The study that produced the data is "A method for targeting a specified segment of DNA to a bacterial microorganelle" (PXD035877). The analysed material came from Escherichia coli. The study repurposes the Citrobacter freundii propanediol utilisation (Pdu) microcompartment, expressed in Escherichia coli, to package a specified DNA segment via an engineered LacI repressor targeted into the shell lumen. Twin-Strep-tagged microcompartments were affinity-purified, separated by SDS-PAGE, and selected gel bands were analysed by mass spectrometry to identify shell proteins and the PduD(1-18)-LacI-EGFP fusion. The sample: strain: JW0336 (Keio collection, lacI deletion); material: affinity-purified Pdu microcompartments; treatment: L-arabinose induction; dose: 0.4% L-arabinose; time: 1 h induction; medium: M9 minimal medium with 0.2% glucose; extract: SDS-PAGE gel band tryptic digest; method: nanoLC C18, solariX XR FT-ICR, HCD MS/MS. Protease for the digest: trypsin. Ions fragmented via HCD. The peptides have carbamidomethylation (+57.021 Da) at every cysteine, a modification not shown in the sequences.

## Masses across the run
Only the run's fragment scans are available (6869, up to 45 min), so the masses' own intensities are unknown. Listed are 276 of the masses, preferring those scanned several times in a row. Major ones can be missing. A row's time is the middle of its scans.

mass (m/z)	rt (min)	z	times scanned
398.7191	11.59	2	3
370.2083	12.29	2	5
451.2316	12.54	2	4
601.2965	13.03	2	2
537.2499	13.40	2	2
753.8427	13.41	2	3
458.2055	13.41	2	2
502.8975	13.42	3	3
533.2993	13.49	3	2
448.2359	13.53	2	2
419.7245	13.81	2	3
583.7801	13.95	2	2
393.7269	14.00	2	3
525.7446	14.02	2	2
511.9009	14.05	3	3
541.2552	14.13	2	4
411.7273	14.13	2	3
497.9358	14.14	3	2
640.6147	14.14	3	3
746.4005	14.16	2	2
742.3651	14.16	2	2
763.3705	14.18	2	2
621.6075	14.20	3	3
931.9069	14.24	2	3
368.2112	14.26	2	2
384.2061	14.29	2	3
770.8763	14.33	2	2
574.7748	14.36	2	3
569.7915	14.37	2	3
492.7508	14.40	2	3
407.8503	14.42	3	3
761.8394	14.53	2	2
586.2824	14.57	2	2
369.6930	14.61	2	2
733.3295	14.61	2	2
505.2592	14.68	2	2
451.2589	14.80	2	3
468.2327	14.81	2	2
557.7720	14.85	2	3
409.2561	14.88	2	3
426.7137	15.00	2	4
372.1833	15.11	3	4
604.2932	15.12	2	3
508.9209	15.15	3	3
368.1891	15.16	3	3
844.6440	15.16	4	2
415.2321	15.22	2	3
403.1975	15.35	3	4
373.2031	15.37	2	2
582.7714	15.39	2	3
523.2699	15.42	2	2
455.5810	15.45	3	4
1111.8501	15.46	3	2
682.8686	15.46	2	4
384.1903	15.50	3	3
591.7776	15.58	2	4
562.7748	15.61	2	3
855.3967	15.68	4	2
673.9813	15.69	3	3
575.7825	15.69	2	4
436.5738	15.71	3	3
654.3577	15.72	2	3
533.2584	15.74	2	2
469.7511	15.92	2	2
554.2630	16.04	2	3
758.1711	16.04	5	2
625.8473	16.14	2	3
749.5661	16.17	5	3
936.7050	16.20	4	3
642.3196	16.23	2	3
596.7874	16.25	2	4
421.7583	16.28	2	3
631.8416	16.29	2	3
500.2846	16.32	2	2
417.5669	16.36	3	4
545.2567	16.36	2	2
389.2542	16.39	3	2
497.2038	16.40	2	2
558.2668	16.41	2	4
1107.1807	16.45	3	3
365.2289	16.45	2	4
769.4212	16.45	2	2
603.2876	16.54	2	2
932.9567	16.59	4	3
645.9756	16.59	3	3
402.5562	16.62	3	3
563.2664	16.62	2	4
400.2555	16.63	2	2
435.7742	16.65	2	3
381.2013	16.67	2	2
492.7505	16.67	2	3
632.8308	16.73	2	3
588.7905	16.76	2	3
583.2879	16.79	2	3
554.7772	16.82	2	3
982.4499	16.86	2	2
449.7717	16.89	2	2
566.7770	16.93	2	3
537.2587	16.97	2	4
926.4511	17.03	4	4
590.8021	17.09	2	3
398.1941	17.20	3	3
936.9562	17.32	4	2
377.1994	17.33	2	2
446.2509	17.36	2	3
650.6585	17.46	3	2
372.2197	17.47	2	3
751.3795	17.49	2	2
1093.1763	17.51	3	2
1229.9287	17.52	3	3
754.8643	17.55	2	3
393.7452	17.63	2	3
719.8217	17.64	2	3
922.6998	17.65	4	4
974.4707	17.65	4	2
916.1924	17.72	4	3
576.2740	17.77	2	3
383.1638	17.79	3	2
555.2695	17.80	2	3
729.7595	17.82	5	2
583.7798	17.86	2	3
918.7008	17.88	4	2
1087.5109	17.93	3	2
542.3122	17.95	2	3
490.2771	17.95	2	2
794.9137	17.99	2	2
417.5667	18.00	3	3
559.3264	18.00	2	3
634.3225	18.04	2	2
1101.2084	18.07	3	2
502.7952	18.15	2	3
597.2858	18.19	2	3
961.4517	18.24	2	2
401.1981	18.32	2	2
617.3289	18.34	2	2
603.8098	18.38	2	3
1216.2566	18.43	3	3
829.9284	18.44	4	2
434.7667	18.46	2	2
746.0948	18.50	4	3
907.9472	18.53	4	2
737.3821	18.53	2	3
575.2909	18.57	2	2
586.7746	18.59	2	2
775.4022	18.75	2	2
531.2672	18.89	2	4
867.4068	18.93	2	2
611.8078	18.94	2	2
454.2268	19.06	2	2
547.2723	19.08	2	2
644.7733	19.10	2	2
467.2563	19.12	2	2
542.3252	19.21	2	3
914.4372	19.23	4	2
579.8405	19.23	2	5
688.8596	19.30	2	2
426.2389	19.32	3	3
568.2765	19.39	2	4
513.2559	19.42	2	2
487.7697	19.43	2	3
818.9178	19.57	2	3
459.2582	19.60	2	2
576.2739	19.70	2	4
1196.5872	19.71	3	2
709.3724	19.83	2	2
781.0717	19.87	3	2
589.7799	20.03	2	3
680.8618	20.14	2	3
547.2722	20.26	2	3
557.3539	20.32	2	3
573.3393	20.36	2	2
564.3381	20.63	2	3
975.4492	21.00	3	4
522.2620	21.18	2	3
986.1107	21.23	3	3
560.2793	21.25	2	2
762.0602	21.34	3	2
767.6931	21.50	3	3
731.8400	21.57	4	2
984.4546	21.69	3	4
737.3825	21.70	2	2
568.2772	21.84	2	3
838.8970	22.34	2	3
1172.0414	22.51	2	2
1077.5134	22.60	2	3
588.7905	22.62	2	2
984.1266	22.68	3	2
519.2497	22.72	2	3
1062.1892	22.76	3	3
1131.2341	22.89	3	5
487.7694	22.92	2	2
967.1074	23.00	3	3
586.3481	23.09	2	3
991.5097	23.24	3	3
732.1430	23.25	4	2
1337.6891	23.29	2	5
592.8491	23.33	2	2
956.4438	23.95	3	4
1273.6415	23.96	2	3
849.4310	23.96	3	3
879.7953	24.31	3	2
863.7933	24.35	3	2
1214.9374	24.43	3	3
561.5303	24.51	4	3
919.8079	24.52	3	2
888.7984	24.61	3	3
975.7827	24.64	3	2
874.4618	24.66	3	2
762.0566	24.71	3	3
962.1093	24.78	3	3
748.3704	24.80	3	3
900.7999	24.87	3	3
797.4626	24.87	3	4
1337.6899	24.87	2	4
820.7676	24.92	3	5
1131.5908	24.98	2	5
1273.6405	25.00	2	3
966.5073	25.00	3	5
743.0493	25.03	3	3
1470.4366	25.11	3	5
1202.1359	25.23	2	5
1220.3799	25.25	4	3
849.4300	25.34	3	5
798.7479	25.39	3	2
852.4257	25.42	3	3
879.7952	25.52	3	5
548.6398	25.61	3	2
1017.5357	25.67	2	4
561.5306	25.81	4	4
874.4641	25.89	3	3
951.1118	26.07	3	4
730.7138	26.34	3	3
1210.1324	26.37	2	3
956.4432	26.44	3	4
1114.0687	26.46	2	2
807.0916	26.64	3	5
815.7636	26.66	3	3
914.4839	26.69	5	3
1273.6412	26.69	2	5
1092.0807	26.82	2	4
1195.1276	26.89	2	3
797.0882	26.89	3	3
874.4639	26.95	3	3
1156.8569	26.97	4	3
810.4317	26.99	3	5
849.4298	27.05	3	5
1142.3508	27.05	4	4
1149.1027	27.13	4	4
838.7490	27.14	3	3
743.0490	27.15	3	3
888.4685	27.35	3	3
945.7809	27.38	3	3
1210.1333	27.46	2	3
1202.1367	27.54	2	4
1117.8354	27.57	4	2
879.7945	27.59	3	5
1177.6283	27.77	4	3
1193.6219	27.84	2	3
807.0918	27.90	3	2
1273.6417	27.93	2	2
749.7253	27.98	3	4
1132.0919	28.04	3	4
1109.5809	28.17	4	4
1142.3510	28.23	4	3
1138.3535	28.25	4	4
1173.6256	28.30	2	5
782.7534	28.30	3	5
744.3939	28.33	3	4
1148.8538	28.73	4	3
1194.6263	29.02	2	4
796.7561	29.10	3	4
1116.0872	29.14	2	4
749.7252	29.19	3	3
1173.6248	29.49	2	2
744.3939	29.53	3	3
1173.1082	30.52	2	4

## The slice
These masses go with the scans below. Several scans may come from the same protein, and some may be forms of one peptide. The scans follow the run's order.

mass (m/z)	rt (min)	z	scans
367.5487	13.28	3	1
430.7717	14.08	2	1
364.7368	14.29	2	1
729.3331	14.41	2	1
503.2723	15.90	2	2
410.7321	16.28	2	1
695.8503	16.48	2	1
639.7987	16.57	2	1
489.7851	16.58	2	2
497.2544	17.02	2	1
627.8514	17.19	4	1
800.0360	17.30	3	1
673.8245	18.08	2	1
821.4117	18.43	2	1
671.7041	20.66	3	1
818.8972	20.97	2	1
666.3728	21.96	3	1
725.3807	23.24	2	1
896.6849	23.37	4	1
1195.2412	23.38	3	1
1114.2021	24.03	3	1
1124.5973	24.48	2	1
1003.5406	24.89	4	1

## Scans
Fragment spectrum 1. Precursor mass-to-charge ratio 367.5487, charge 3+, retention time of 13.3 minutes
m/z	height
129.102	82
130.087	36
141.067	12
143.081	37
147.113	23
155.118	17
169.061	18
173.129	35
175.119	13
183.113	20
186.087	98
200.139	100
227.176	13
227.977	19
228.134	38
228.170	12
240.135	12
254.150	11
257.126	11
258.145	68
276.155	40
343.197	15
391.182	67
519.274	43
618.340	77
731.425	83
Peak labels: [(147.113, "y1"), (276.155, "y2"), (391.182, "y3"), (519.274, "y4"), (618.340, "y5"), (731.425, "y6"), (143.081, "b2"), (257.126, "b3"), (129.102, "y1-H2O"), (130.087, "y1-NH3"), (258.145, "y2-H2O"), (186.087, "internal-AN"), (200.139, "internal-NI-CO"), (227.176, "internal-II"), (228.134, "internal-NI"), (228.170, "internal-VK"), (343.197, "internal-VKD")]
Candidate peptides:
1. AANIIVKDEK (high)
Source protein: Fumarate reductase subunit C (frdC, P0A8Q2)

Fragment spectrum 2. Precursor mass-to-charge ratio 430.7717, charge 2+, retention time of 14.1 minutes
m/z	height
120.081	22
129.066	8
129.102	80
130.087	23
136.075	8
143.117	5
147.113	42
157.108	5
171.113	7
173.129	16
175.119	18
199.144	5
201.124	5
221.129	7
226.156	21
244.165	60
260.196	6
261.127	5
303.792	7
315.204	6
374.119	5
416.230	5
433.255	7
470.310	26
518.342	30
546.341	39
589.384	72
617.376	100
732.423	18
Peak labels: [(147.113, "y1"), (244.165, "y2"), (315.204, "y3"), (433.255, "b3"), (546.341, "b4"), (617.376, "b5"), (129.102, "y1-H2O"), (130.087, "y1-NH3"), (226.156, "y2-H2O"), (416.230, "b3-NH3"), (518.342, "a4"), (589.384, "a5"), (136.075, "imm. Y")]
Candidate peptides:
1. RYILAPK (fairly high)
Source protein: Large ribosomal subunit protein uL2 (rplB, P60424)

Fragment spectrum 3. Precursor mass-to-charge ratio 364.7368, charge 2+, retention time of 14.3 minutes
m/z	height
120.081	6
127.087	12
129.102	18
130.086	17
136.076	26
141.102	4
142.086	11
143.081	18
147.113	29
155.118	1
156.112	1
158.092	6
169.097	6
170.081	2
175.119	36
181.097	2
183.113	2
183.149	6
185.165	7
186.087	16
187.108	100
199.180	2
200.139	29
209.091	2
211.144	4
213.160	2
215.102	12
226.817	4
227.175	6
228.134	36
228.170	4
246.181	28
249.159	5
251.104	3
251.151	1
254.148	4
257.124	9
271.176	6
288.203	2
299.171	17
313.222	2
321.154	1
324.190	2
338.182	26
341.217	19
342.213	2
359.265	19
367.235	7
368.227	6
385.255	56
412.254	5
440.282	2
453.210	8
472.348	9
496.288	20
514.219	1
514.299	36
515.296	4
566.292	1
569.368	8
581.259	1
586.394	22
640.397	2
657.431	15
Compared with scan 1, this peptide measures about 372.17 Da lighter. The peaks in common include that scan's b2, b3 and y1. Shifted by that mass: that scan's y5 to 246.181 (y2 here), y6 to 359.265 (y3 here).
Peak labels: [(147.113, "y1"), (246.181, "y2"), (359.265, "y3"), (472.348, "y4"), (586.394, "y5"), (657.431, "y6"), (143.081, "b2"), (257.124, "b3"), (129.102, "y1-H2O"), (130.086, "y1-NH3"), (228.170, "y2-H2O"), (569.368, "y5-NH3"), (640.397, "y6-NH3"), (299.171, "internal-ANI"), (341.217, "internal-NII"), (412.254, "internal-ANII")]
Candidate peptides:
1. AANIIVK (high)
Source protein: Fumarate reductase subunit C (frdC, P0A8Q2)

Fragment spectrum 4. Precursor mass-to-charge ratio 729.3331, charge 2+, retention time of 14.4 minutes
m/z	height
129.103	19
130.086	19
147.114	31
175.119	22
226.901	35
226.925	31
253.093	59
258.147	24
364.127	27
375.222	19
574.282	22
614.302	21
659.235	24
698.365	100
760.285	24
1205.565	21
Peak labels: [(147.114, "y1"), (375.222, "y3"), (698.365, "y6"), (1205.565, "y10"), (253.093, "b2"), (659.235, "b5"), (760.285, "b6"), (129.103, "y1-H2O"), (130.086, "y1-NH3"), (258.147, "y2-H2O"), (364.127, "b3-H2O")]
Candidate peptides:
1. HDENYTPPEVEK (fairly high)
Source protein: Cytochrome c-type biogenesis protein CcmE (ccmE, P69492)

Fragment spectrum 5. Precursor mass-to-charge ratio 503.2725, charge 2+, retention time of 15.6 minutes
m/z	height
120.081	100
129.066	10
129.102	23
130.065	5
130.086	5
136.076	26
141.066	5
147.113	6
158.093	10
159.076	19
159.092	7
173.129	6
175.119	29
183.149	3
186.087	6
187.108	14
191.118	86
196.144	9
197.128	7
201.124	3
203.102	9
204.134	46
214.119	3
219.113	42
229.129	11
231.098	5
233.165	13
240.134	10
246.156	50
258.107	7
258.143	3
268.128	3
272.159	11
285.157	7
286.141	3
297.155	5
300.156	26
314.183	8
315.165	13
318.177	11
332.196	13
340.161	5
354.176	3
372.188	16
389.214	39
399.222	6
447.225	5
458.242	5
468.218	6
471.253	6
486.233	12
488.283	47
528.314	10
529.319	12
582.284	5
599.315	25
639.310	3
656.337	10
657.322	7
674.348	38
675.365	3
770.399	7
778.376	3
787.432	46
Peak labels: [(175.119, "y1"), (488.283, "y4"), (674.348, "y6"), (787.432, "y7"), (219.113, "b2"), (332.196, "b3"), (389.214, "b4"), (158.093, "y1-NH3"), (471.253, "y4-NH3"), (599.315, "y5-H2O"), (656.337, "y6-H2O"), (657.322, "y6-NH3"), (770.399, "y7-NH3"), (314.183, "b3-H2O"), (191.118, "a2"), (300.156, "internal-IGE"), (447.225, "internal-FIGE"), (120.081, "imm. F")]
Candidate peptides:
1. AFIGEIAER (fairly high)
Source protein: Recombination-promoting nuclease RpnB (rpnB, P77768)

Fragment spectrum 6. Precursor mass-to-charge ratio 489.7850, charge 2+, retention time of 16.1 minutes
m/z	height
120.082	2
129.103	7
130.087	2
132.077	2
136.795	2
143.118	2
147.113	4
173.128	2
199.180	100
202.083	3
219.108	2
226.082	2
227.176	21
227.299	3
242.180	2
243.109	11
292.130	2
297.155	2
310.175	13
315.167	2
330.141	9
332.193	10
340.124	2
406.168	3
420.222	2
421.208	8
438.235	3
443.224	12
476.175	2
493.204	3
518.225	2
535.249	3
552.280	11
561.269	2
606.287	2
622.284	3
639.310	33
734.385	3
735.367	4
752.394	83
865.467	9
Peak labels: [(147.113, "y1"), (310.175, "y2"), (438.235, "y3"), (552.280, "y4"), (639.310, "y5"), (752.394, "y6"), (227.176, "b2"), (129.103, "y1-H2O"), (130.087, "y1-NH3"), (420.222, "y3-H2O"), (421.208, "y3-NH3"), (535.249, "y4-NH3"), (622.284, "y5-NH3"), (734.385, "y6-H2O"), (735.367, "y6-NH3"), (199.180, "a2"), (202.083, "internal-SN"), (243.109, "internal-NQ"), (292.130, "internal-QY"), (297.155, "internal-LSN-H2O"), (315.167, "internal-LSN"), (330.141, "internal-SNQ"), (443.224, "internal-LSNQ"), (493.204, "internal-SNQY")]
Candidate peptides:
1. LILSNQYK (high)
Source protein: UPF0304 protein YfbU (yfbU, Q8XCV1)

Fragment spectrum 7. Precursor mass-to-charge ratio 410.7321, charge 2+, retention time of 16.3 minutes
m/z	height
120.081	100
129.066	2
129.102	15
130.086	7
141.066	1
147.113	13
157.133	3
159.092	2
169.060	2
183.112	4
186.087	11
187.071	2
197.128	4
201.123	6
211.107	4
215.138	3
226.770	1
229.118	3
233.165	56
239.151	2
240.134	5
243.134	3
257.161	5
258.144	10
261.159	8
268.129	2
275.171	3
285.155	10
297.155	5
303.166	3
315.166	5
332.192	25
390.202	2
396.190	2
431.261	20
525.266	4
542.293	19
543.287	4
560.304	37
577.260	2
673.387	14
Peak labels: [(147.113, "y1"), (390.202, "y3"), (673.387, "y6"), (261.159, "b2"), (431.261, "b4"), (560.304, "b5"), (129.102, "y1-H2O"), (130.086, "y1-NH3"), (542.293, "b5-H2O"), (233.165, "a2"), (215.138, "internal-LE-CO"), (243.134, "internal-LE"), (120.081, "imm. F")]
Candidate peptides:
1. FLGLENK (fairly high)
Source protein: GDP-mannose 4,6-dehydratase (gmd, A0A9Q6ZH61)

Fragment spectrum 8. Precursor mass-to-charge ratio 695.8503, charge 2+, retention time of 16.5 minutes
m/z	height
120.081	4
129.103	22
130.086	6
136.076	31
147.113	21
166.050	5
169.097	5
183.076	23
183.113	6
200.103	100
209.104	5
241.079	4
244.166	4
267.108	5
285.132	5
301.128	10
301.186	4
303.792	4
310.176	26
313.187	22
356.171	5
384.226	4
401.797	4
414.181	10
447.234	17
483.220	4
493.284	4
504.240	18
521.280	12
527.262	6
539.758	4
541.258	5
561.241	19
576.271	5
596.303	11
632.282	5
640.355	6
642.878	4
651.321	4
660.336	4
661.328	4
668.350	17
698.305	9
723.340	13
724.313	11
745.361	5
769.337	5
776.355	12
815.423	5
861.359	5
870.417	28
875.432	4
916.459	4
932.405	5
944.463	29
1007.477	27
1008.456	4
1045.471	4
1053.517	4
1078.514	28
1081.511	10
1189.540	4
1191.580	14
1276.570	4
Peak labels: [(147.113, "y1"), (310.176, "y2"), (447.234, "y3"), (576.271, "y4"), (723.340, "y5"), (870.417, "y6"), (1007.477, "y7"), (504.240, "y7 2+"), (1078.514, "y8"), (539.758, "y8 2+"), (1191.580, "y9"), (596.303, "y9 2+"), (660.336, "y10 2+"), (200.103, "b2"), (313.187, "b3"), (384.226, "b4"), (521.280, "b5"), (668.350, "b6"), (815.423, "b7"), (944.463, "b8"), (1081.511, "b9"), (541.258, "b9 2+"), (129.103, "y1-H2O"), (130.086, "y1-NH3"), (183.076, "b2-NH3"), (651.321, "b6-NH3"), (640.355, "a6"), (209.104, "internal-AH"), (267.108, "internal-EH"), (285.132, "internal-HF"), (301.128, "internal-HY"), (356.171, "internal-AHF"), (561.241, "internal-HFFE"), (120.081, "imm. F"), (136.076, "imm. Y")]
Candidate peptides:
1. AQIAHFFEHYK (high)
Source protein: Inorganic pyrophosphatase (ppa, P0A7B0)

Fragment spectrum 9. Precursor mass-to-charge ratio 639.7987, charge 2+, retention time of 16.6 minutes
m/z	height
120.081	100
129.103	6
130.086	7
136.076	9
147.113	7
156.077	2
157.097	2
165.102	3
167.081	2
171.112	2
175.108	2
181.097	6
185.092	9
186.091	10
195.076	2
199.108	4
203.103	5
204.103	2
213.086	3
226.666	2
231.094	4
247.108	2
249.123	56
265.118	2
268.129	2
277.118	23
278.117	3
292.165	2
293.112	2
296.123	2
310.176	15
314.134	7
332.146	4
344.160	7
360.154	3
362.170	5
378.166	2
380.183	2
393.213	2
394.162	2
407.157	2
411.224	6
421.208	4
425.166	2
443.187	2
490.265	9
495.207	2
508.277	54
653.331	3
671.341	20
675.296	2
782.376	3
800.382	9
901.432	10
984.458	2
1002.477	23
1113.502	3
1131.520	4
Peak labels: [(147.113, "y1"), (310.176, "y2"), (411.224, "y3"), (508.277, "y4"), (671.341, "y5"), (800.382, "y6"), (901.432, "y7"), (1002.477, "y8"), (1131.520, "y9"), (277.118, "b2"), (378.166, "b3"), (129.103, "y1-H2O"), (130.086, "y1-NH3"), (292.165, "y2-H2O"), (393.213, "y3-H2O"), (490.265, "y4-H2O"), (653.331, "y5-H2O"), (782.376, "y6-H2O"), (984.458, "y8-H2O"), (1113.502, "y9-H2O"), (360.154, "b3-H2O"), (249.123, "a2"), (171.112, "internal-PT-CO"), (175.108, "internal-TT-CO"), (181.097, "internal-PT-H2O"), (185.092, "internal-TT-H2O"), (199.108, "internal-PT"), (203.103, "internal-TT"), (247.108, "internal-TY-H2O"), (265.118, "internal-TY"), (293.112, "internal-EY"), (314.134, "internal-Q[Deamidated]TT-H2O"), (332.146, "internal-Q[Deamidated]TT"), (344.160, "internal-YPT-H2O"), (362.170, "internal-YPT"), (394.162, "internal-TEY"), (495.207, "internal-TTEY"), (120.081, "imm. F"), (136.076, "imm. Y")]
Candidate peptides:
1. FQ[Deamidated]TTEYPTYK (high)
Source protein: Outer membrane protein X (ompX, P0A919)

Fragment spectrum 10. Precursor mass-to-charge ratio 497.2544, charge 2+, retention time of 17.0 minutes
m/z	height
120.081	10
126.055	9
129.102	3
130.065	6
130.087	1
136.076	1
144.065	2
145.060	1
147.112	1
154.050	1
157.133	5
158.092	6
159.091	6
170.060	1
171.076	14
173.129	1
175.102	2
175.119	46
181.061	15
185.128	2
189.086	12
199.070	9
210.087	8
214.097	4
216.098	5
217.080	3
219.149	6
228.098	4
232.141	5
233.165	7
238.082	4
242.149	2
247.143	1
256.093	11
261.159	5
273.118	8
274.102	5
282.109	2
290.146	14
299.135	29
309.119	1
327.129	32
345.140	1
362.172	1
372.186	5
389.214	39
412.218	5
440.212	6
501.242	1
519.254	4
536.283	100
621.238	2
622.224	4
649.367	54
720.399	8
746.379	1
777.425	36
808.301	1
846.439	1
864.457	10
Peak labels: [(175.119, "y1"), (290.146, "y2"), (389.214, "y3"), (536.283, "y4"), (649.367, "y5"), (720.399, "y6"), (777.425, "y7"), (864.457, "y8"), (217.080, "b2"), (274.102, "b3"), (345.140, "b4"), (158.092, "y1-NH3"), (273.118, "y2-NH3"), (372.186, "y3-NH3"), (519.254, "y4-NH3"), (846.439, "y8-H2O"), (199.070, "b2-H2O"), (256.093, "b3-H2O"), (327.129, "b4-H2O"), (440.212, "b5-H2O"), (189.086, "a2"), (145.060, "internal-SG"), (157.133, "internal-AL-CO"), (185.128, "internal-AL"), (216.098, "internal-SGA"), (219.149, "internal-FV-CO"), (233.165, "internal-LF-CO"), (242.149, "internal-GAL"), (247.143, "internal-FV"), (261.159, "internal-LF"), (362.172, "internal-FVD"), (120.081, "imm. F")]
Candidate peptides:
1. ESGALFVDR (high)
Source protein: Inorganic pyrophosphatase (ppa, P0A7B0)

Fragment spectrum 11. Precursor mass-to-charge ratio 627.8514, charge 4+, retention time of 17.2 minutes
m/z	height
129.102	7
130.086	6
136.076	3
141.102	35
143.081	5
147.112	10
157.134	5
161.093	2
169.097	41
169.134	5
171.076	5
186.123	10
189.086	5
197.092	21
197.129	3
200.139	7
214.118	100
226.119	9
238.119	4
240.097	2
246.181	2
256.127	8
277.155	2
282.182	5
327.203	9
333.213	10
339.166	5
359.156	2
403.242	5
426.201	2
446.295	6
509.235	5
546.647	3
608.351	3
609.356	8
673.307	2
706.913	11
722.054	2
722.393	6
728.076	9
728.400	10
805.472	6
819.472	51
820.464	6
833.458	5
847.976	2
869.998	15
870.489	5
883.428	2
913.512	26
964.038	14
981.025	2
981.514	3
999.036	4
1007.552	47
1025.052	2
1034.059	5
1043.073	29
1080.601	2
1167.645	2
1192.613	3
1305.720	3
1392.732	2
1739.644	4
Peak labels: [(147.112, "y1"), (246.181, "y2"), (333.213, "y3"), (446.295, "y4"), (609.356, "y5"), (805.472, "y7"), (403.242, "y7 2+"), (706.913, "y12 2+"), (819.472, "y14 2+"), (546.647, "y14 3+"), (869.998, "y15 2+"), (913.512, "y16 2+"), (964.038, "y17 2+"), (1007.552, "y18 2+"), (1043.073, "y19 2+"), (728.076, "y20 3+"), (214.118, "b2"), (327.203, "b3"), (129.102, "y1-H2O"), (130.086, "y1-NH3"), (999.036, "y18-NH3 2+"), (1034.059, "y19-H2O 2+"), (197.092, "b2-NH3"), (186.123, "a2"), (141.102, "internal-PA-CO"), (161.093, "internal-ST-CO"), (169.097, "internal-PA"), (169.134, "internal-PV-CO"), (171.076, "internal-ST-H2O"), (189.086, "internal-ST"), (197.129, "internal-PV"), (226.119, "internal-PQ"), (238.119, "internal-PAS-H2O"), (256.127, "internal-PAS"), (277.155, "internal-YL"), (282.182, "internal-LPA"), (608.351, "internal-PRPEK"), (136.076, "imm. Y")]
Candidate peptides:
1. VNLPASTSTPQPRPEKPVYLSVK (high)
Source protein: Biopolymer transport protein ExbD (exbD, P0ABV4)

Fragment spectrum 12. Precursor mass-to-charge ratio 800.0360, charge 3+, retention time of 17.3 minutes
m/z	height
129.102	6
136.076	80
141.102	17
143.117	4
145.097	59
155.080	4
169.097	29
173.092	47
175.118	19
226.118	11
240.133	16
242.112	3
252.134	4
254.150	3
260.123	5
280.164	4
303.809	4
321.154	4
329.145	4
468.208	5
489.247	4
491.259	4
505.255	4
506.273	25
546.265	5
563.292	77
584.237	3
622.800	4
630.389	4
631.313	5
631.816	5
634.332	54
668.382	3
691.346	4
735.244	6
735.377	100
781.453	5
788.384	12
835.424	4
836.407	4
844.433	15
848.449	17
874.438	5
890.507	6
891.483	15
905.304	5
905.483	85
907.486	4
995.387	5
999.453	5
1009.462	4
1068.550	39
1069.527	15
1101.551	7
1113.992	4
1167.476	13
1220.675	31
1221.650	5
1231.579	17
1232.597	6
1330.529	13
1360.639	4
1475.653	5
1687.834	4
Peak labels: [(175.118, "y1"), (506.273, "y4"), (563.292, "y5"), (634.332, "y6"), (735.377, "y7"), (848.449, "y8"), (905.483, "y9"), (1068.550, "y10"), (1360.639, "y12"), (173.092, "b2"), (260.123, "b3"), (1167.476, "b11"), (1330.529, "b12"), (321.154, "y2-NH3"), (489.247, "y4-NH3"), (546.265, "y5-NH3"), (155.080, "b2-H2O"), (242.112, "b3-H2O"), (329.145, "b4-H2O"), (145.097, "a2"), (141.102, "internal-PA-CO"), (169.097, "internal-PA"), (226.118, "internal-AGP"), (136.076, "imm. Y")]
Candidate peptides:
1. TASSGDYNKNQ[Deamidated]YYGITAGPAYR (low)
2. TASSGDYNKN[Deamidated]QYYGITAGPAYR (very low)
3. TASSGDYN[Deamidated]KNQYYGITAGPAYR (very low)
Localization is not certain.
Source protein: Outer membrane protein X (ompX, P0A919)

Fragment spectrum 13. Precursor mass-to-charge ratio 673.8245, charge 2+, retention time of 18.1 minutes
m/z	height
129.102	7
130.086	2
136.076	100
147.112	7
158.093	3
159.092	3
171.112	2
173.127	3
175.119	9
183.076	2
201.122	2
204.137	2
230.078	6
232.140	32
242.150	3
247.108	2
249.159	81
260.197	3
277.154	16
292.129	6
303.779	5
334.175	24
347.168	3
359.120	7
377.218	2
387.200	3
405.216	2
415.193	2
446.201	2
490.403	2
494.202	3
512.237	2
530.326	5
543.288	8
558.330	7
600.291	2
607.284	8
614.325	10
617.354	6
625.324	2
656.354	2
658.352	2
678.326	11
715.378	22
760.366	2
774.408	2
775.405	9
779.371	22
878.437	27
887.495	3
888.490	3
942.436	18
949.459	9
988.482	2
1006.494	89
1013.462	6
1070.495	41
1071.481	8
Peak labels: [(175.119, "y1"), (232.140, "y2"), (347.168, "y3"), (494.202, "y4"), (607.284, "y5"), (678.326, "y6"), (779.371, "y7"), (942.436, "y8"), (1013.462, "y9"), (1070.495, "y10"), (277.154, "b2"), (334.175, "b3"), (405.216, "b4"), (158.093, "y1-NH3"), (543.288, "y5-CH4SO"), (614.325, "y6-CH4SO"), (715.378, "y7-CH4SO"), (878.437, "y8-CH4SO"), (1006.494, "y10-CH4SO"), (387.200, "b4-H2O"), (249.159, "a2"), (377.218, "a4"), (171.112, "internal-IG"), (242.150, "internal-IGA"), (292.129, "internal-GAY"), (136.076, "imm. Y")]
Candidate peptides:
1. YIGAYTALM[Oxidation]DGR (high)
Source protein: Acetate kinase (ackA, P0A6A5)

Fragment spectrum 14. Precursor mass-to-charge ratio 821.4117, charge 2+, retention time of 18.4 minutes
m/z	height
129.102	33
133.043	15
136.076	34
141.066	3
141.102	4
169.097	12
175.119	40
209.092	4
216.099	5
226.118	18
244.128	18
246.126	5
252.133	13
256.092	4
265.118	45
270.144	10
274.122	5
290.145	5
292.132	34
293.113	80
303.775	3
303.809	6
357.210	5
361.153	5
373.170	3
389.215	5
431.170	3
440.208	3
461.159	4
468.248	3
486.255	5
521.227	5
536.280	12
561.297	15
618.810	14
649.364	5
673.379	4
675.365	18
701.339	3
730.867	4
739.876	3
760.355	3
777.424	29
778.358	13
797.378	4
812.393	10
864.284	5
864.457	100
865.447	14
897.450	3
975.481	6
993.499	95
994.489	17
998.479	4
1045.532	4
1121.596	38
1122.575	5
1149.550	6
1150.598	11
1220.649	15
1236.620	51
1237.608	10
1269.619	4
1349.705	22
Compared with scan 10, the neutral mass is about 648.31 Da heavier. The peaks in common include scan 10's y1, y2, y3, y4, y5, y7 and y8.
Peak labels: [(175.119, "y1"), (290.145, "y2"), (389.215, "y3"), (536.280, "y4"), (649.364, "y5"), (777.424, "y7"), (864.457, "y8"), (993.499, "y9"), (1121.596, "y10"), (561.297, "y10 2+"), (1236.620, "y11"), (618.810, "y11 2+"), (1349.705, "y12"), (739.876, "y13 2+"), (293.113, "b2"), (521.227, "b4"), (778.358, "b6"), (975.481, "y9-H2O"), (730.867, "y13-H2O 2+"), (760.355, "b6-H2O"), (265.118, "a2"), (812.393, "prec-H2O 2+"), (216.099, "internal-SGA"), (244.128, "internal-DK"), (357.210, "internal-IDK"), (373.170, "internal-DKE"), (486.255, "internal-EIDK"), (136.076, "imm. Y")]
Candidate peptides:
1. YEIDKESGALFVDR (high)
Source protein: Inorganic pyrophosphatase (ppa, P0A7B0)

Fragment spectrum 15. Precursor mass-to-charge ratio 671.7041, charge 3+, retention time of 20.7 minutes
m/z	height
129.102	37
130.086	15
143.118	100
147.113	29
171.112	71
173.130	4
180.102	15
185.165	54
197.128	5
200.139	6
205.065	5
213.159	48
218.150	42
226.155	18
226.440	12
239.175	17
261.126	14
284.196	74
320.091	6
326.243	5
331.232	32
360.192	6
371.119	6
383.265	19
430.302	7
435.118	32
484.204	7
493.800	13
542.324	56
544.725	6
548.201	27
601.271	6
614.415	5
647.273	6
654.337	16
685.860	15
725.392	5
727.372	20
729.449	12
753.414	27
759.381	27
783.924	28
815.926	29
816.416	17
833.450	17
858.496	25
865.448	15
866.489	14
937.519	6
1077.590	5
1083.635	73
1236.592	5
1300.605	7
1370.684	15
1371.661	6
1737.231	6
Peak labels: [(147.113, "y1"), (218.150, "y2"), (331.232, "y3"), (430.302, "y4"), (614.415, "y6"), (729.449, "y7"), (858.496, "y8"), (493.800, "y9 2+"), (1083.635, "y10"), (542.324, "y10 2+"), (685.860, "y13 2+"), (759.381, "y14 2+"), (815.926, "y15 2+"), (865.448, "y16 2+"), (171.112, "b2"), (284.196, "b3"), (383.265, "b4"), (129.102, "y1-H2O"), (130.086, "y1-NH3"), (200.139, "y2-H2O"), (783.924, "y15-CH4SO 2+"), (833.450, "y16-CH4SO 2+"), (143.118, "a2"), (185.165, "internal-VI-CO"), (205.065, "internal-M[Oxidation]G"), (213.159, "internal-VI"), (226.155, "internal-PK"), (261.126, "internal-IM[Oxidation]"), (320.091, "internal-M[Oxidation]GD"), (326.243, "internal-IVI"), (360.192, "internal-VIM[Oxidation]"), (435.118, "internal-M[Oxidation]GDD")]
Candidate peptides:
1. AVIVIM[Oxidation]GDDPKEDLAVLAK (high)
Source protein: Inner membrane lipoprotein DcrB (dcrB, P0AEE1)

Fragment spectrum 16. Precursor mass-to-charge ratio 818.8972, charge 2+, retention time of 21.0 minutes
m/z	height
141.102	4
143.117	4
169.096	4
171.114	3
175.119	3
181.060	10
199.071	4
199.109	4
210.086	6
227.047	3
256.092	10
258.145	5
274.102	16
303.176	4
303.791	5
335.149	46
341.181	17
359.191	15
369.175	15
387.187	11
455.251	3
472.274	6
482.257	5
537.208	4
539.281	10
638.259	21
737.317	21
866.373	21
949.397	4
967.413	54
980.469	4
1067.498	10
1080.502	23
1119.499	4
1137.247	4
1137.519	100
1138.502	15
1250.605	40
Peak labels: [(175.119, "y1"), (335.149, "y2"), (537.208, "y4"), (638.259, "y5"), (737.317, "y6"), (866.373, "y7"), (967.413, "y8"), (1080.502, "y9"), (1137.519, "y10"), (1250.605, "y11"), (274.102, "b3"), (387.187, "b4"), (949.397, "y8-H2O"), (1119.499, "y10-H2O"), (199.071, "b2-H2O"), (256.092, "b3-H2O"), (369.175, "b4-H2O"), (482.257, "b5-H2O"), (539.281, "b6-H2O"), (359.191, "a4"), (143.117, "internal-GL-CO"), (171.114, "internal-GL"), (258.145, "internal-SGL")]
Candidate peptides:
1. ESGLLGLTEVTSDCR (high)
Source protein: Acetate kinase (ackA, P0A6A5)

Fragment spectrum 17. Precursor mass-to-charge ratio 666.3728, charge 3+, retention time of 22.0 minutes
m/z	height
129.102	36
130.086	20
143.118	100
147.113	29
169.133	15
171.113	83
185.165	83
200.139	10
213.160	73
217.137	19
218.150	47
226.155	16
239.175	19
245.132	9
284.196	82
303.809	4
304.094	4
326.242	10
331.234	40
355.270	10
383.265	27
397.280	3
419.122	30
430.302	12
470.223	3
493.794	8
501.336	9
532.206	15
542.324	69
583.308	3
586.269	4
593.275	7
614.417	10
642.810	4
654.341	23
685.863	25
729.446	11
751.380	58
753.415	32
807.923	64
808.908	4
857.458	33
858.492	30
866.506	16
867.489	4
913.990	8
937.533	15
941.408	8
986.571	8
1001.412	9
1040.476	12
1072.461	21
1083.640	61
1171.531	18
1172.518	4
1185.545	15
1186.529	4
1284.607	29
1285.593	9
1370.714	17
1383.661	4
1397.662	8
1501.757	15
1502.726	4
Compared with scan 15, this peptide measures about 15.99 Da lighter. Recurring here: scan 15's y4, y6, y7, y8, y9 2+, y10, y10 2+ and y13 2+. Moved by the same mass, divided by the ion's charge: that scan's y14 2+ to 751.380, y15 2+ to 807.923, y16 2+ to 857.458.
Peak labels: [(147.113, "y1"), (218.150, "y2"), (331.234, "y3"), (430.302, "y4"), (501.336, "y5"), (614.417, "y6"), (729.446, "y7"), (858.492, "y8"), (493.794, "y9 2+"), (1083.640, "y10"), (542.324, "y10 2+"), (1370.714, "y13"), (685.863, "y13 2+"), (1501.757, "y14"), (751.380, "y14 2+"), (807.923, "y15 2+"), (857.458, "y16 2+"), (913.990, "y17 2+"), (171.113, "b2"), (284.196, "b3"), (383.265, "b4"), (129.102, "y1-H2O"), (130.086, "y1-NH3"), (200.139, "y2-H2O"), (143.118, "a2"), (355.270, "a4"), (185.165, "internal-VI-CO"), (213.160, "internal-VI"), (217.137, "internal-IM-CO"), (226.155, "internal-PK"), (245.132, "internal-IM"), (304.094, "internal-MGD"), (326.242, "internal-IVI"), (397.280, "internal-LAVL"), (419.122, "internal-MGDD"), (470.223, "internal-DPKE"), (583.308, "internal-PKEDL"), (654.341, "internal-PKEDLA")]
Candidate peptides:
1. AVIVIMGDDPKEDLAVLAK (high)
Source protein: Inner membrane lipoprotein DcrB (dcrB, P0AEE1)

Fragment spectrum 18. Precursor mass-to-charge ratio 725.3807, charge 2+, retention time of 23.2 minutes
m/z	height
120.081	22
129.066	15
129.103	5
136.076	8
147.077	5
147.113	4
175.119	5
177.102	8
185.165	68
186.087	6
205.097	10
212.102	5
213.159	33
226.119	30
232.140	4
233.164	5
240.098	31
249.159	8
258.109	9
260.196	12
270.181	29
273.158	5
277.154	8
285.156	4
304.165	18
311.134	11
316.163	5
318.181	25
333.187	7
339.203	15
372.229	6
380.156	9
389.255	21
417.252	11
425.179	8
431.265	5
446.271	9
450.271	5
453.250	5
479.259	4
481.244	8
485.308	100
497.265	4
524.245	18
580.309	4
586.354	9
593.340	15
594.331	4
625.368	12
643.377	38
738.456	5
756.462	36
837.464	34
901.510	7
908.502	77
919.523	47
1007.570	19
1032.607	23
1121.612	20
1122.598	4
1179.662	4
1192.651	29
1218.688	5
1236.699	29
Peak labels: [(175.119, "y1"), (232.140, "y2"), (333.187, "y3"), (446.271, "y4"), (593.340, "y5"), (837.464, "y7"), (908.502, "y8"), (1007.570, "y9"), (1121.612, "y10"), (1192.651, "y11"), (258.109, "b2"), (316.163, "y3-NH3"), (240.098, "b2-H2O"), (311.134, "b3-H2O"), (425.179, "b4-H2O"), (524.245, "b5-H2O"), (285.156, "internal-ANV"), (120.081, "imm. F")]
Candidate peptides:
1. EQANVALMFLTGR (high)
Source protein: Aerobic respiration control protein ArcA (arcA, P0A9Q3)
Likely interfering peptide: IVGFLYLGTPQLK/2 at m/z 724.93, with y1 147.113, b2 213.159, y2 260.196, b3 270.181, b4 417.252, y4 485.308, y5 586.354, y6 643.377, y7 756.462, y8 919.523, y9 1032.607, y11 1236.699

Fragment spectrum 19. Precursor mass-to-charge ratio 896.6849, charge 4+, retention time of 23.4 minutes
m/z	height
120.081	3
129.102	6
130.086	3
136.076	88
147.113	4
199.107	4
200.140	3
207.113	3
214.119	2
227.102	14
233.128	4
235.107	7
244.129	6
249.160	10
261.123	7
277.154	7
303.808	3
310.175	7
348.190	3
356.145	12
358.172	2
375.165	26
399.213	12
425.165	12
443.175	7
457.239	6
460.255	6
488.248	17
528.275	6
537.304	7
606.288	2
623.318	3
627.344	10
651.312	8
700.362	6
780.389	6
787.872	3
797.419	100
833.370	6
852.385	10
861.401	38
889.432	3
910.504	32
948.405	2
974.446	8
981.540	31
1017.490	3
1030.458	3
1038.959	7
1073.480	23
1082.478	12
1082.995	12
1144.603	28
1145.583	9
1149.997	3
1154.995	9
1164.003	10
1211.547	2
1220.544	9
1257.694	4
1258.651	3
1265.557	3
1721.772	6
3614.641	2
Peak labels: [(147.113, "y1"), (310.175, "y2"), (537.304, "y4"), (700.362, "y5"), (797.419, "y6"), (399.213, "y6 2+"), (910.504, "y7"), (981.540, "y8"), (1144.603, "y9"), (1257.694, "y10"), (244.129, "b2"), (358.172, "b3"), (457.239, "b4"), (528.275, "b5"), (627.344, "b6"), (889.432, "b8"), (787.872, "b14 2+"), (1721.772, "b15"), (861.401, "b15 2+"), (974.446, "b17 2+"), (1038.959, "b18 2+"), (1082.478, "b19 2+"), (1164.003, "b20 2+"), (1220.544, "b21 2+"), (129.102, "y1-H2O"), (130.086, "y1-NH3"), (780.389, "y6-NH3"), (227.102, "b2-NH3"), (852.385, "b15-H2O 2+"), (1030.458, "b18-NH3 2+"), (1073.480, "b19-H2O 2+"), (1154.995, "b20-H2O 2+"), (1211.547, "b21-H2O 2+"), (207.113, "internal-YA-CO"), (214.119, "internal-NV"), (233.128, "internal-PY-CO"), (235.107, "internal-YA"), (249.160, "internal-YL-CO"), (261.123, "internal-PY"), (277.154, "internal-YL"), (348.190, "internal-LYA"), (356.145, "internal-PEE"), (375.165, "internal-PYN"), (443.175, "internal-PEES"), (488.248, "internal-LPYN"), (651.312, "internal-PYNLY"), (120.081, "imm. F"), (136.076, "imm. Y")]
Candidate peptides:
1. DKNVAVFDTAFHQTM[Oxidation]PEESYLYALPYNLYK (high)
Source protein: Acetate kinase (ackA, P0A6A5)

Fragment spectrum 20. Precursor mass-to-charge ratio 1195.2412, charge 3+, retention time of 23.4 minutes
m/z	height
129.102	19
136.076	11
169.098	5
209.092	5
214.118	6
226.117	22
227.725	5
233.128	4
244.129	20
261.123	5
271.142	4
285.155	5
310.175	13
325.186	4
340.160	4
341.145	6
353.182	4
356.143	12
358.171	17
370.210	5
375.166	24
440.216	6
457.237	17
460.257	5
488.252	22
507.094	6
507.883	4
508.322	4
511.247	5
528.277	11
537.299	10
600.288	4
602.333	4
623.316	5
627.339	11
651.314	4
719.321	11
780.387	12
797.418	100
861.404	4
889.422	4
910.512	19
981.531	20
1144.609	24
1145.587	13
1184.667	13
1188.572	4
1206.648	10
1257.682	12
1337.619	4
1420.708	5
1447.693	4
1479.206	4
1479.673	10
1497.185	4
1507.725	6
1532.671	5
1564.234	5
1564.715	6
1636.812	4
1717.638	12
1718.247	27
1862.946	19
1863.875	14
Same neutral mass as scan 19, in a different charge state and at about the same time. Shared peaks include that scan's b15 2+, y2, y4, y6, y7, y8, y9 and y10.
Peak labels: [(310.175, "y2"), (537.299, "y4"), (797.418, "y6"), (910.512, "y7"), (981.531, "y8"), (1144.609, "y9"), (1257.682, "y10"), (1636.812, "y13"), (1862.946, "y15"), (1188.572, "y19 2+"), (1479.206, "y24 2+"), (1564.234, "y26 2+"), (244.129, "b2"), (358.171, "b3"), (457.237, "b4"), (528.277, "b5"), (627.339, "b6"), (861.404, "b15 2+"), (1337.619, "b23 2+"), (129.102, "y1-H2O"), (780.387, "y6-NH3"), (226.117, "b2-H2O"), (340.160, "b3-H2O"), (341.145, "b3-NH3"), (440.216, "b4-NH3"), (511.247, "b5-NH3"), (214.118, "internal-NV"), (233.128, "internal-PY-CO"), (261.123, "internal-PY"), (285.155, "internal-NVA"), (356.143, "internal-PEE"), (375.166, "internal-PYN"), (488.252, "internal-LPYN"), (651.314, "internal-PYNLY"), (719.321, "internal-PEESYL"), (136.076, "imm. Y")]
Candidate peptides:
1. DKNVAVFDTAFHQTM[Oxidation]PEESYLYALPYNLYK (high)
Source protein: Acetate kinase (ackA, P0A6A5)

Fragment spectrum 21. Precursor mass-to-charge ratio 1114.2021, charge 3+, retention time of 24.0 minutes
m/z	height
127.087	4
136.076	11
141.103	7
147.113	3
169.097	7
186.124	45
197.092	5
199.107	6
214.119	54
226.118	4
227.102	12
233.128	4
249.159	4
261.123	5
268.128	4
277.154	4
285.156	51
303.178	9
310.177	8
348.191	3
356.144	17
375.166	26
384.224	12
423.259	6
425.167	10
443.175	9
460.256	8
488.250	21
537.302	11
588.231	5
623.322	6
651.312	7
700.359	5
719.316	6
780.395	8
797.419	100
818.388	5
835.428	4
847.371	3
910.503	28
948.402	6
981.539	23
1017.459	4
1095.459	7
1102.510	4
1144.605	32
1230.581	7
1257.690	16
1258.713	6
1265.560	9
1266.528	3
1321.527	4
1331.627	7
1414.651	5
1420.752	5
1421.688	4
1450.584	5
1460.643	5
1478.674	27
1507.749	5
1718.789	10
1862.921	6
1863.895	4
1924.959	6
Against scan 20, this peptide measures about 243.12 Da lighter. Recurring here: that scan's y2, y4, y6, y7, y8, y9, y10 and y15. Shifted by that mass: that scan's b4 to 214.119 (b2 here), b5 to 285.156 (b3 here), b6 to 384.224 (b4 here).
Peak labels: [(147.113, "y1"), (310.177, "y2"), (423.259, "y3"), (537.302, "y4"), (797.419, "y6"), (910.503, "y7"), (981.539, "y8"), (1144.605, "y9"), (1257.690, "y10"), (1420.752, "y11"), (1862.921, "y15"), (214.119, "b2"), (285.156, "b3"), (384.224, "b4"), (1230.581, "b11"), (1331.627, "b12"), (1478.674, "b13"), (780.395, "y6-NH3"), (197.092, "b2-NH3"), (268.128, "b3-NH3"), (186.124, "a2"), (199.107, "internal-PE-CO"), (227.102, "internal-PE"), (233.128, "internal-PY-CO"), (249.159, "internal-YL-CO"), (261.123, "internal-PY"), (277.154, "internal-YL"), (348.191, "internal-LYA"), (356.144, "internal-PEE"), (375.166, "internal-PYN"), (443.175, "internal-PEES"), (488.250, "internal-LPYN"), (651.312, "internal-PYNLY"), (136.076, "imm. Y")]
Candidate peptides:
1. NVAVFDTAFHQTM[Oxidation]PEESYLYALPYNLYK (high)
Source protein: Acetate kinase (ackA, P0A6A5)

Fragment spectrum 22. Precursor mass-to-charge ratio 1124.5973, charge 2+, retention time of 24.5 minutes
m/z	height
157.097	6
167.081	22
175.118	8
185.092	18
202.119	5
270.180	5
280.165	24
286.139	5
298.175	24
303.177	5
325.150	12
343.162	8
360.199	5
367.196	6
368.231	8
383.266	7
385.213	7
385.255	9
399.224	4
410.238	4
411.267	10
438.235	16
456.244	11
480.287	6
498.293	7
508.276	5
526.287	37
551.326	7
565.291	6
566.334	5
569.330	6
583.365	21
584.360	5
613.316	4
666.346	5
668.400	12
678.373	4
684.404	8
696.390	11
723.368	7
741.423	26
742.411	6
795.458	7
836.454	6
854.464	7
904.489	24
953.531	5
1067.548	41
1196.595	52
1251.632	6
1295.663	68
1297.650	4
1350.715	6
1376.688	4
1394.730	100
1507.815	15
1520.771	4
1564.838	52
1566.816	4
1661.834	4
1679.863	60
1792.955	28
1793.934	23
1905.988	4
Peak labels: [(175.118, "y1"), (385.255, "y3"), (684.404, "y6"), (741.423, "y7"), (904.489, "y8"), (1067.548, "y9"), (1196.595, "y10"), (1295.663, "y11"), (1394.730, "y12"), (1507.815, "y13"), (1564.838, "y14"), (1679.863, "y15"), (1792.955, "y16"), (343.162, "b4"), (456.244, "b5"), (569.330, "b6"), (854.464, "b9"), (953.531, "b10"), (368.231, "y3-NH3"), (566.334, "y5-NH3"), (325.150, "b4-H2O"), (438.235, "b5-H2O"), (666.346, "b7-H2O"), (723.368, "b8-H2O"), (836.454, "b9-H2O"), (157.097, "internal-SP-CO"), (167.081, "internal-SP-H2O"), (185.092, "internal-SP"), (270.180, "internal-GIV"), (280.165, "internal-PSL-H2O"), (286.139, "internal-LDG"), (298.175, "internal-PSL"), (399.224, "internal-LLDG"), (526.287, "internal-PSLLD")]
Candidate peptides:
1. ASPSLLDGIVVEYYGTPTPLR (high)
Source protein: Ribosome-recycling factor (frr, P0A807)

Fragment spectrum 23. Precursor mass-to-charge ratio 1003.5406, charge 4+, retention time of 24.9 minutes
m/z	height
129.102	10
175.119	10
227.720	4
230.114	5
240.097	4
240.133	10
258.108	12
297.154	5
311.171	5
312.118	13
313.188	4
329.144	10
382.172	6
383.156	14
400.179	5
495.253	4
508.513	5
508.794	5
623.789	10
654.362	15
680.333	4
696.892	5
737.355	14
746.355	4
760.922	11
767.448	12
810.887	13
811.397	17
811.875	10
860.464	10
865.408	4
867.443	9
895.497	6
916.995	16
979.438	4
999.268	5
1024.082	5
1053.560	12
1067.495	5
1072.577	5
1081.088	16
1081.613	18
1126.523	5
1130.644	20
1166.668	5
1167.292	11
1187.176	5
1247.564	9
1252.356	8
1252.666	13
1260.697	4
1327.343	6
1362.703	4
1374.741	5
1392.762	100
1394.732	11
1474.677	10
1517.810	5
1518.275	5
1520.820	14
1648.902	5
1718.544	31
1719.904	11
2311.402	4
Peak labels: [(175.119, "y1"), (654.362, "y6"), (767.448, "y7"), (895.497, "y8"), (1053.560, "y10"), (1166.668, "y11"), (1392.762, "y13"), (696.892, "y13 2+"), (1520.820, "y14"), (760.922, "y14 2+"), (1648.902, "y15"), (1719.904, "y16"), (860.464, "y16 2+"), (1024.082, "y19 2+"), (1081.088, "y20 2+"), (1130.644, "y21 2+"), (1187.176, "y22 2+"), (1260.697, "y23 2+"), (1517.810, "y28 2+"), (1081.613, "y30 3+"), (258.108, "b2"), (329.144, "b3"), (400.179, "b4"), (746.355, "b16 2+"), (1374.741, "y13-H2O"), (1072.577, "y20-NH3 2+"), (240.097, "b2-H2O"), (312.118, "b3-NH3"), (382.172, "b4-H2O"), (383.156, "b4-NH3"), (495.253, "b5-H2O"), (680.333, "b8-H2O"), (1247.564, "b14-NH3"), (623.789, "b14-H2O 2+"), (1474.677, "b16-NH3"), (737.355, "b16-H2O 2+"), (810.887, "b17-H2O 2+"), (811.397, "b17-NH3 2+"), (867.443, "b18-H2O 2+"), (230.114, "a2"), (999.268, "prec-NH3 4+"), (313.188, "internal-LAQ")]
Candidate peptides:
1. QEAALGAGAAHSEALNFIVNTILAQKPELSAQLTAIGHR (high)
Source protein: Acetate kinase (ackA, P0A6A5)

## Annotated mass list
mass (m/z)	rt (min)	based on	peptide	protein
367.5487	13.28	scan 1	AANIIVKDEK	frdC
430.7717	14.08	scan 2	RYILAPK	rplB
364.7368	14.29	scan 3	AANIIVK	frdC
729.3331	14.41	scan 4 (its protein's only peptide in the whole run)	HDENYTPPEVEK	ccmE (rests on one peptide)
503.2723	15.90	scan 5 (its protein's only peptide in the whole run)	AFIGEIAER	rpnB (rests on one peptide)
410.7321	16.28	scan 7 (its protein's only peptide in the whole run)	FLGLENK	gmd (rests on one peptide)
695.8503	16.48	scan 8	AQIAHFFEHYK	ppa
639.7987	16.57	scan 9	FQ[Deamidated]TTEYPTYK	ompX
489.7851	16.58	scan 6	LILSNQYK	yfbU
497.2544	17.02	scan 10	ESGALFVDR	ppa
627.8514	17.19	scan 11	VNLPASTSTPQPRPEKPVYLSVK	exbD
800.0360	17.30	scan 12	TASSGDYNKNQ[Deamidated]YYGITAGPAYR (site uncertain)	ompX
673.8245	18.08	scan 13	YIGAYTALM[Oxidation]DGR	ackA
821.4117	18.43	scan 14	YEIDKESGALFVDR	ppa
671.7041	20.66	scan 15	AVIVIM[Oxidation]GDDPKEDLAVLAK	dcrB
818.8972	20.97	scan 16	ESGLLGLTEVTSDCR	ackA
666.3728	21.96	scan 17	AVIVIMGDDPKEDLAVLAK	dcrB
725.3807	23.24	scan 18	EQANVALMFLTGR	arcA
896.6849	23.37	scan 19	DKNVAVFDTAFHQTM[Oxidation]PEESYLYALPYNLYK	ackA
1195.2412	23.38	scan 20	DKNVAVFDTAFHQTM[Oxidation]PEESYLYALPYNLYK	ackA
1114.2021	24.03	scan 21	NVAVFDTAFHQTM[Oxidation]PEESYLYALPYNLYK	ackA
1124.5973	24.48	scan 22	ASPSLLDGIVVEYYGTPTPLR	frr
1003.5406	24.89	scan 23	QEAALGAGAAHSEALNFIVNTILAQKPELSAQLTAIGHR	ackA

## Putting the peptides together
- Scans 1 and 3: 2 peptides of Fumarate reductase subunit C (frdC, P0A8Q2). These scans cover residues 94-103 of its 131 residues.
- Scans 8, 10 and 14: 3 peptides of Inorganic pyrophosphatase (ppa, P0A7B0). These scans cover residues 31-44 and 133-143 of its 176 residues.
- Scans 9 and 12: 2 peptides of Outer membrane protein X (ompX, P0A919). These scans cover residues 74-95 and 113-122 of its 171 residues.
- Scans 13, 16, 19, 20, 21 and 23: 5 peptides of Acetate kinase (ackA, P0A6A5). These scans cover residues 53-91, 143-172, 273-287 and 313-324 of its 400 residues.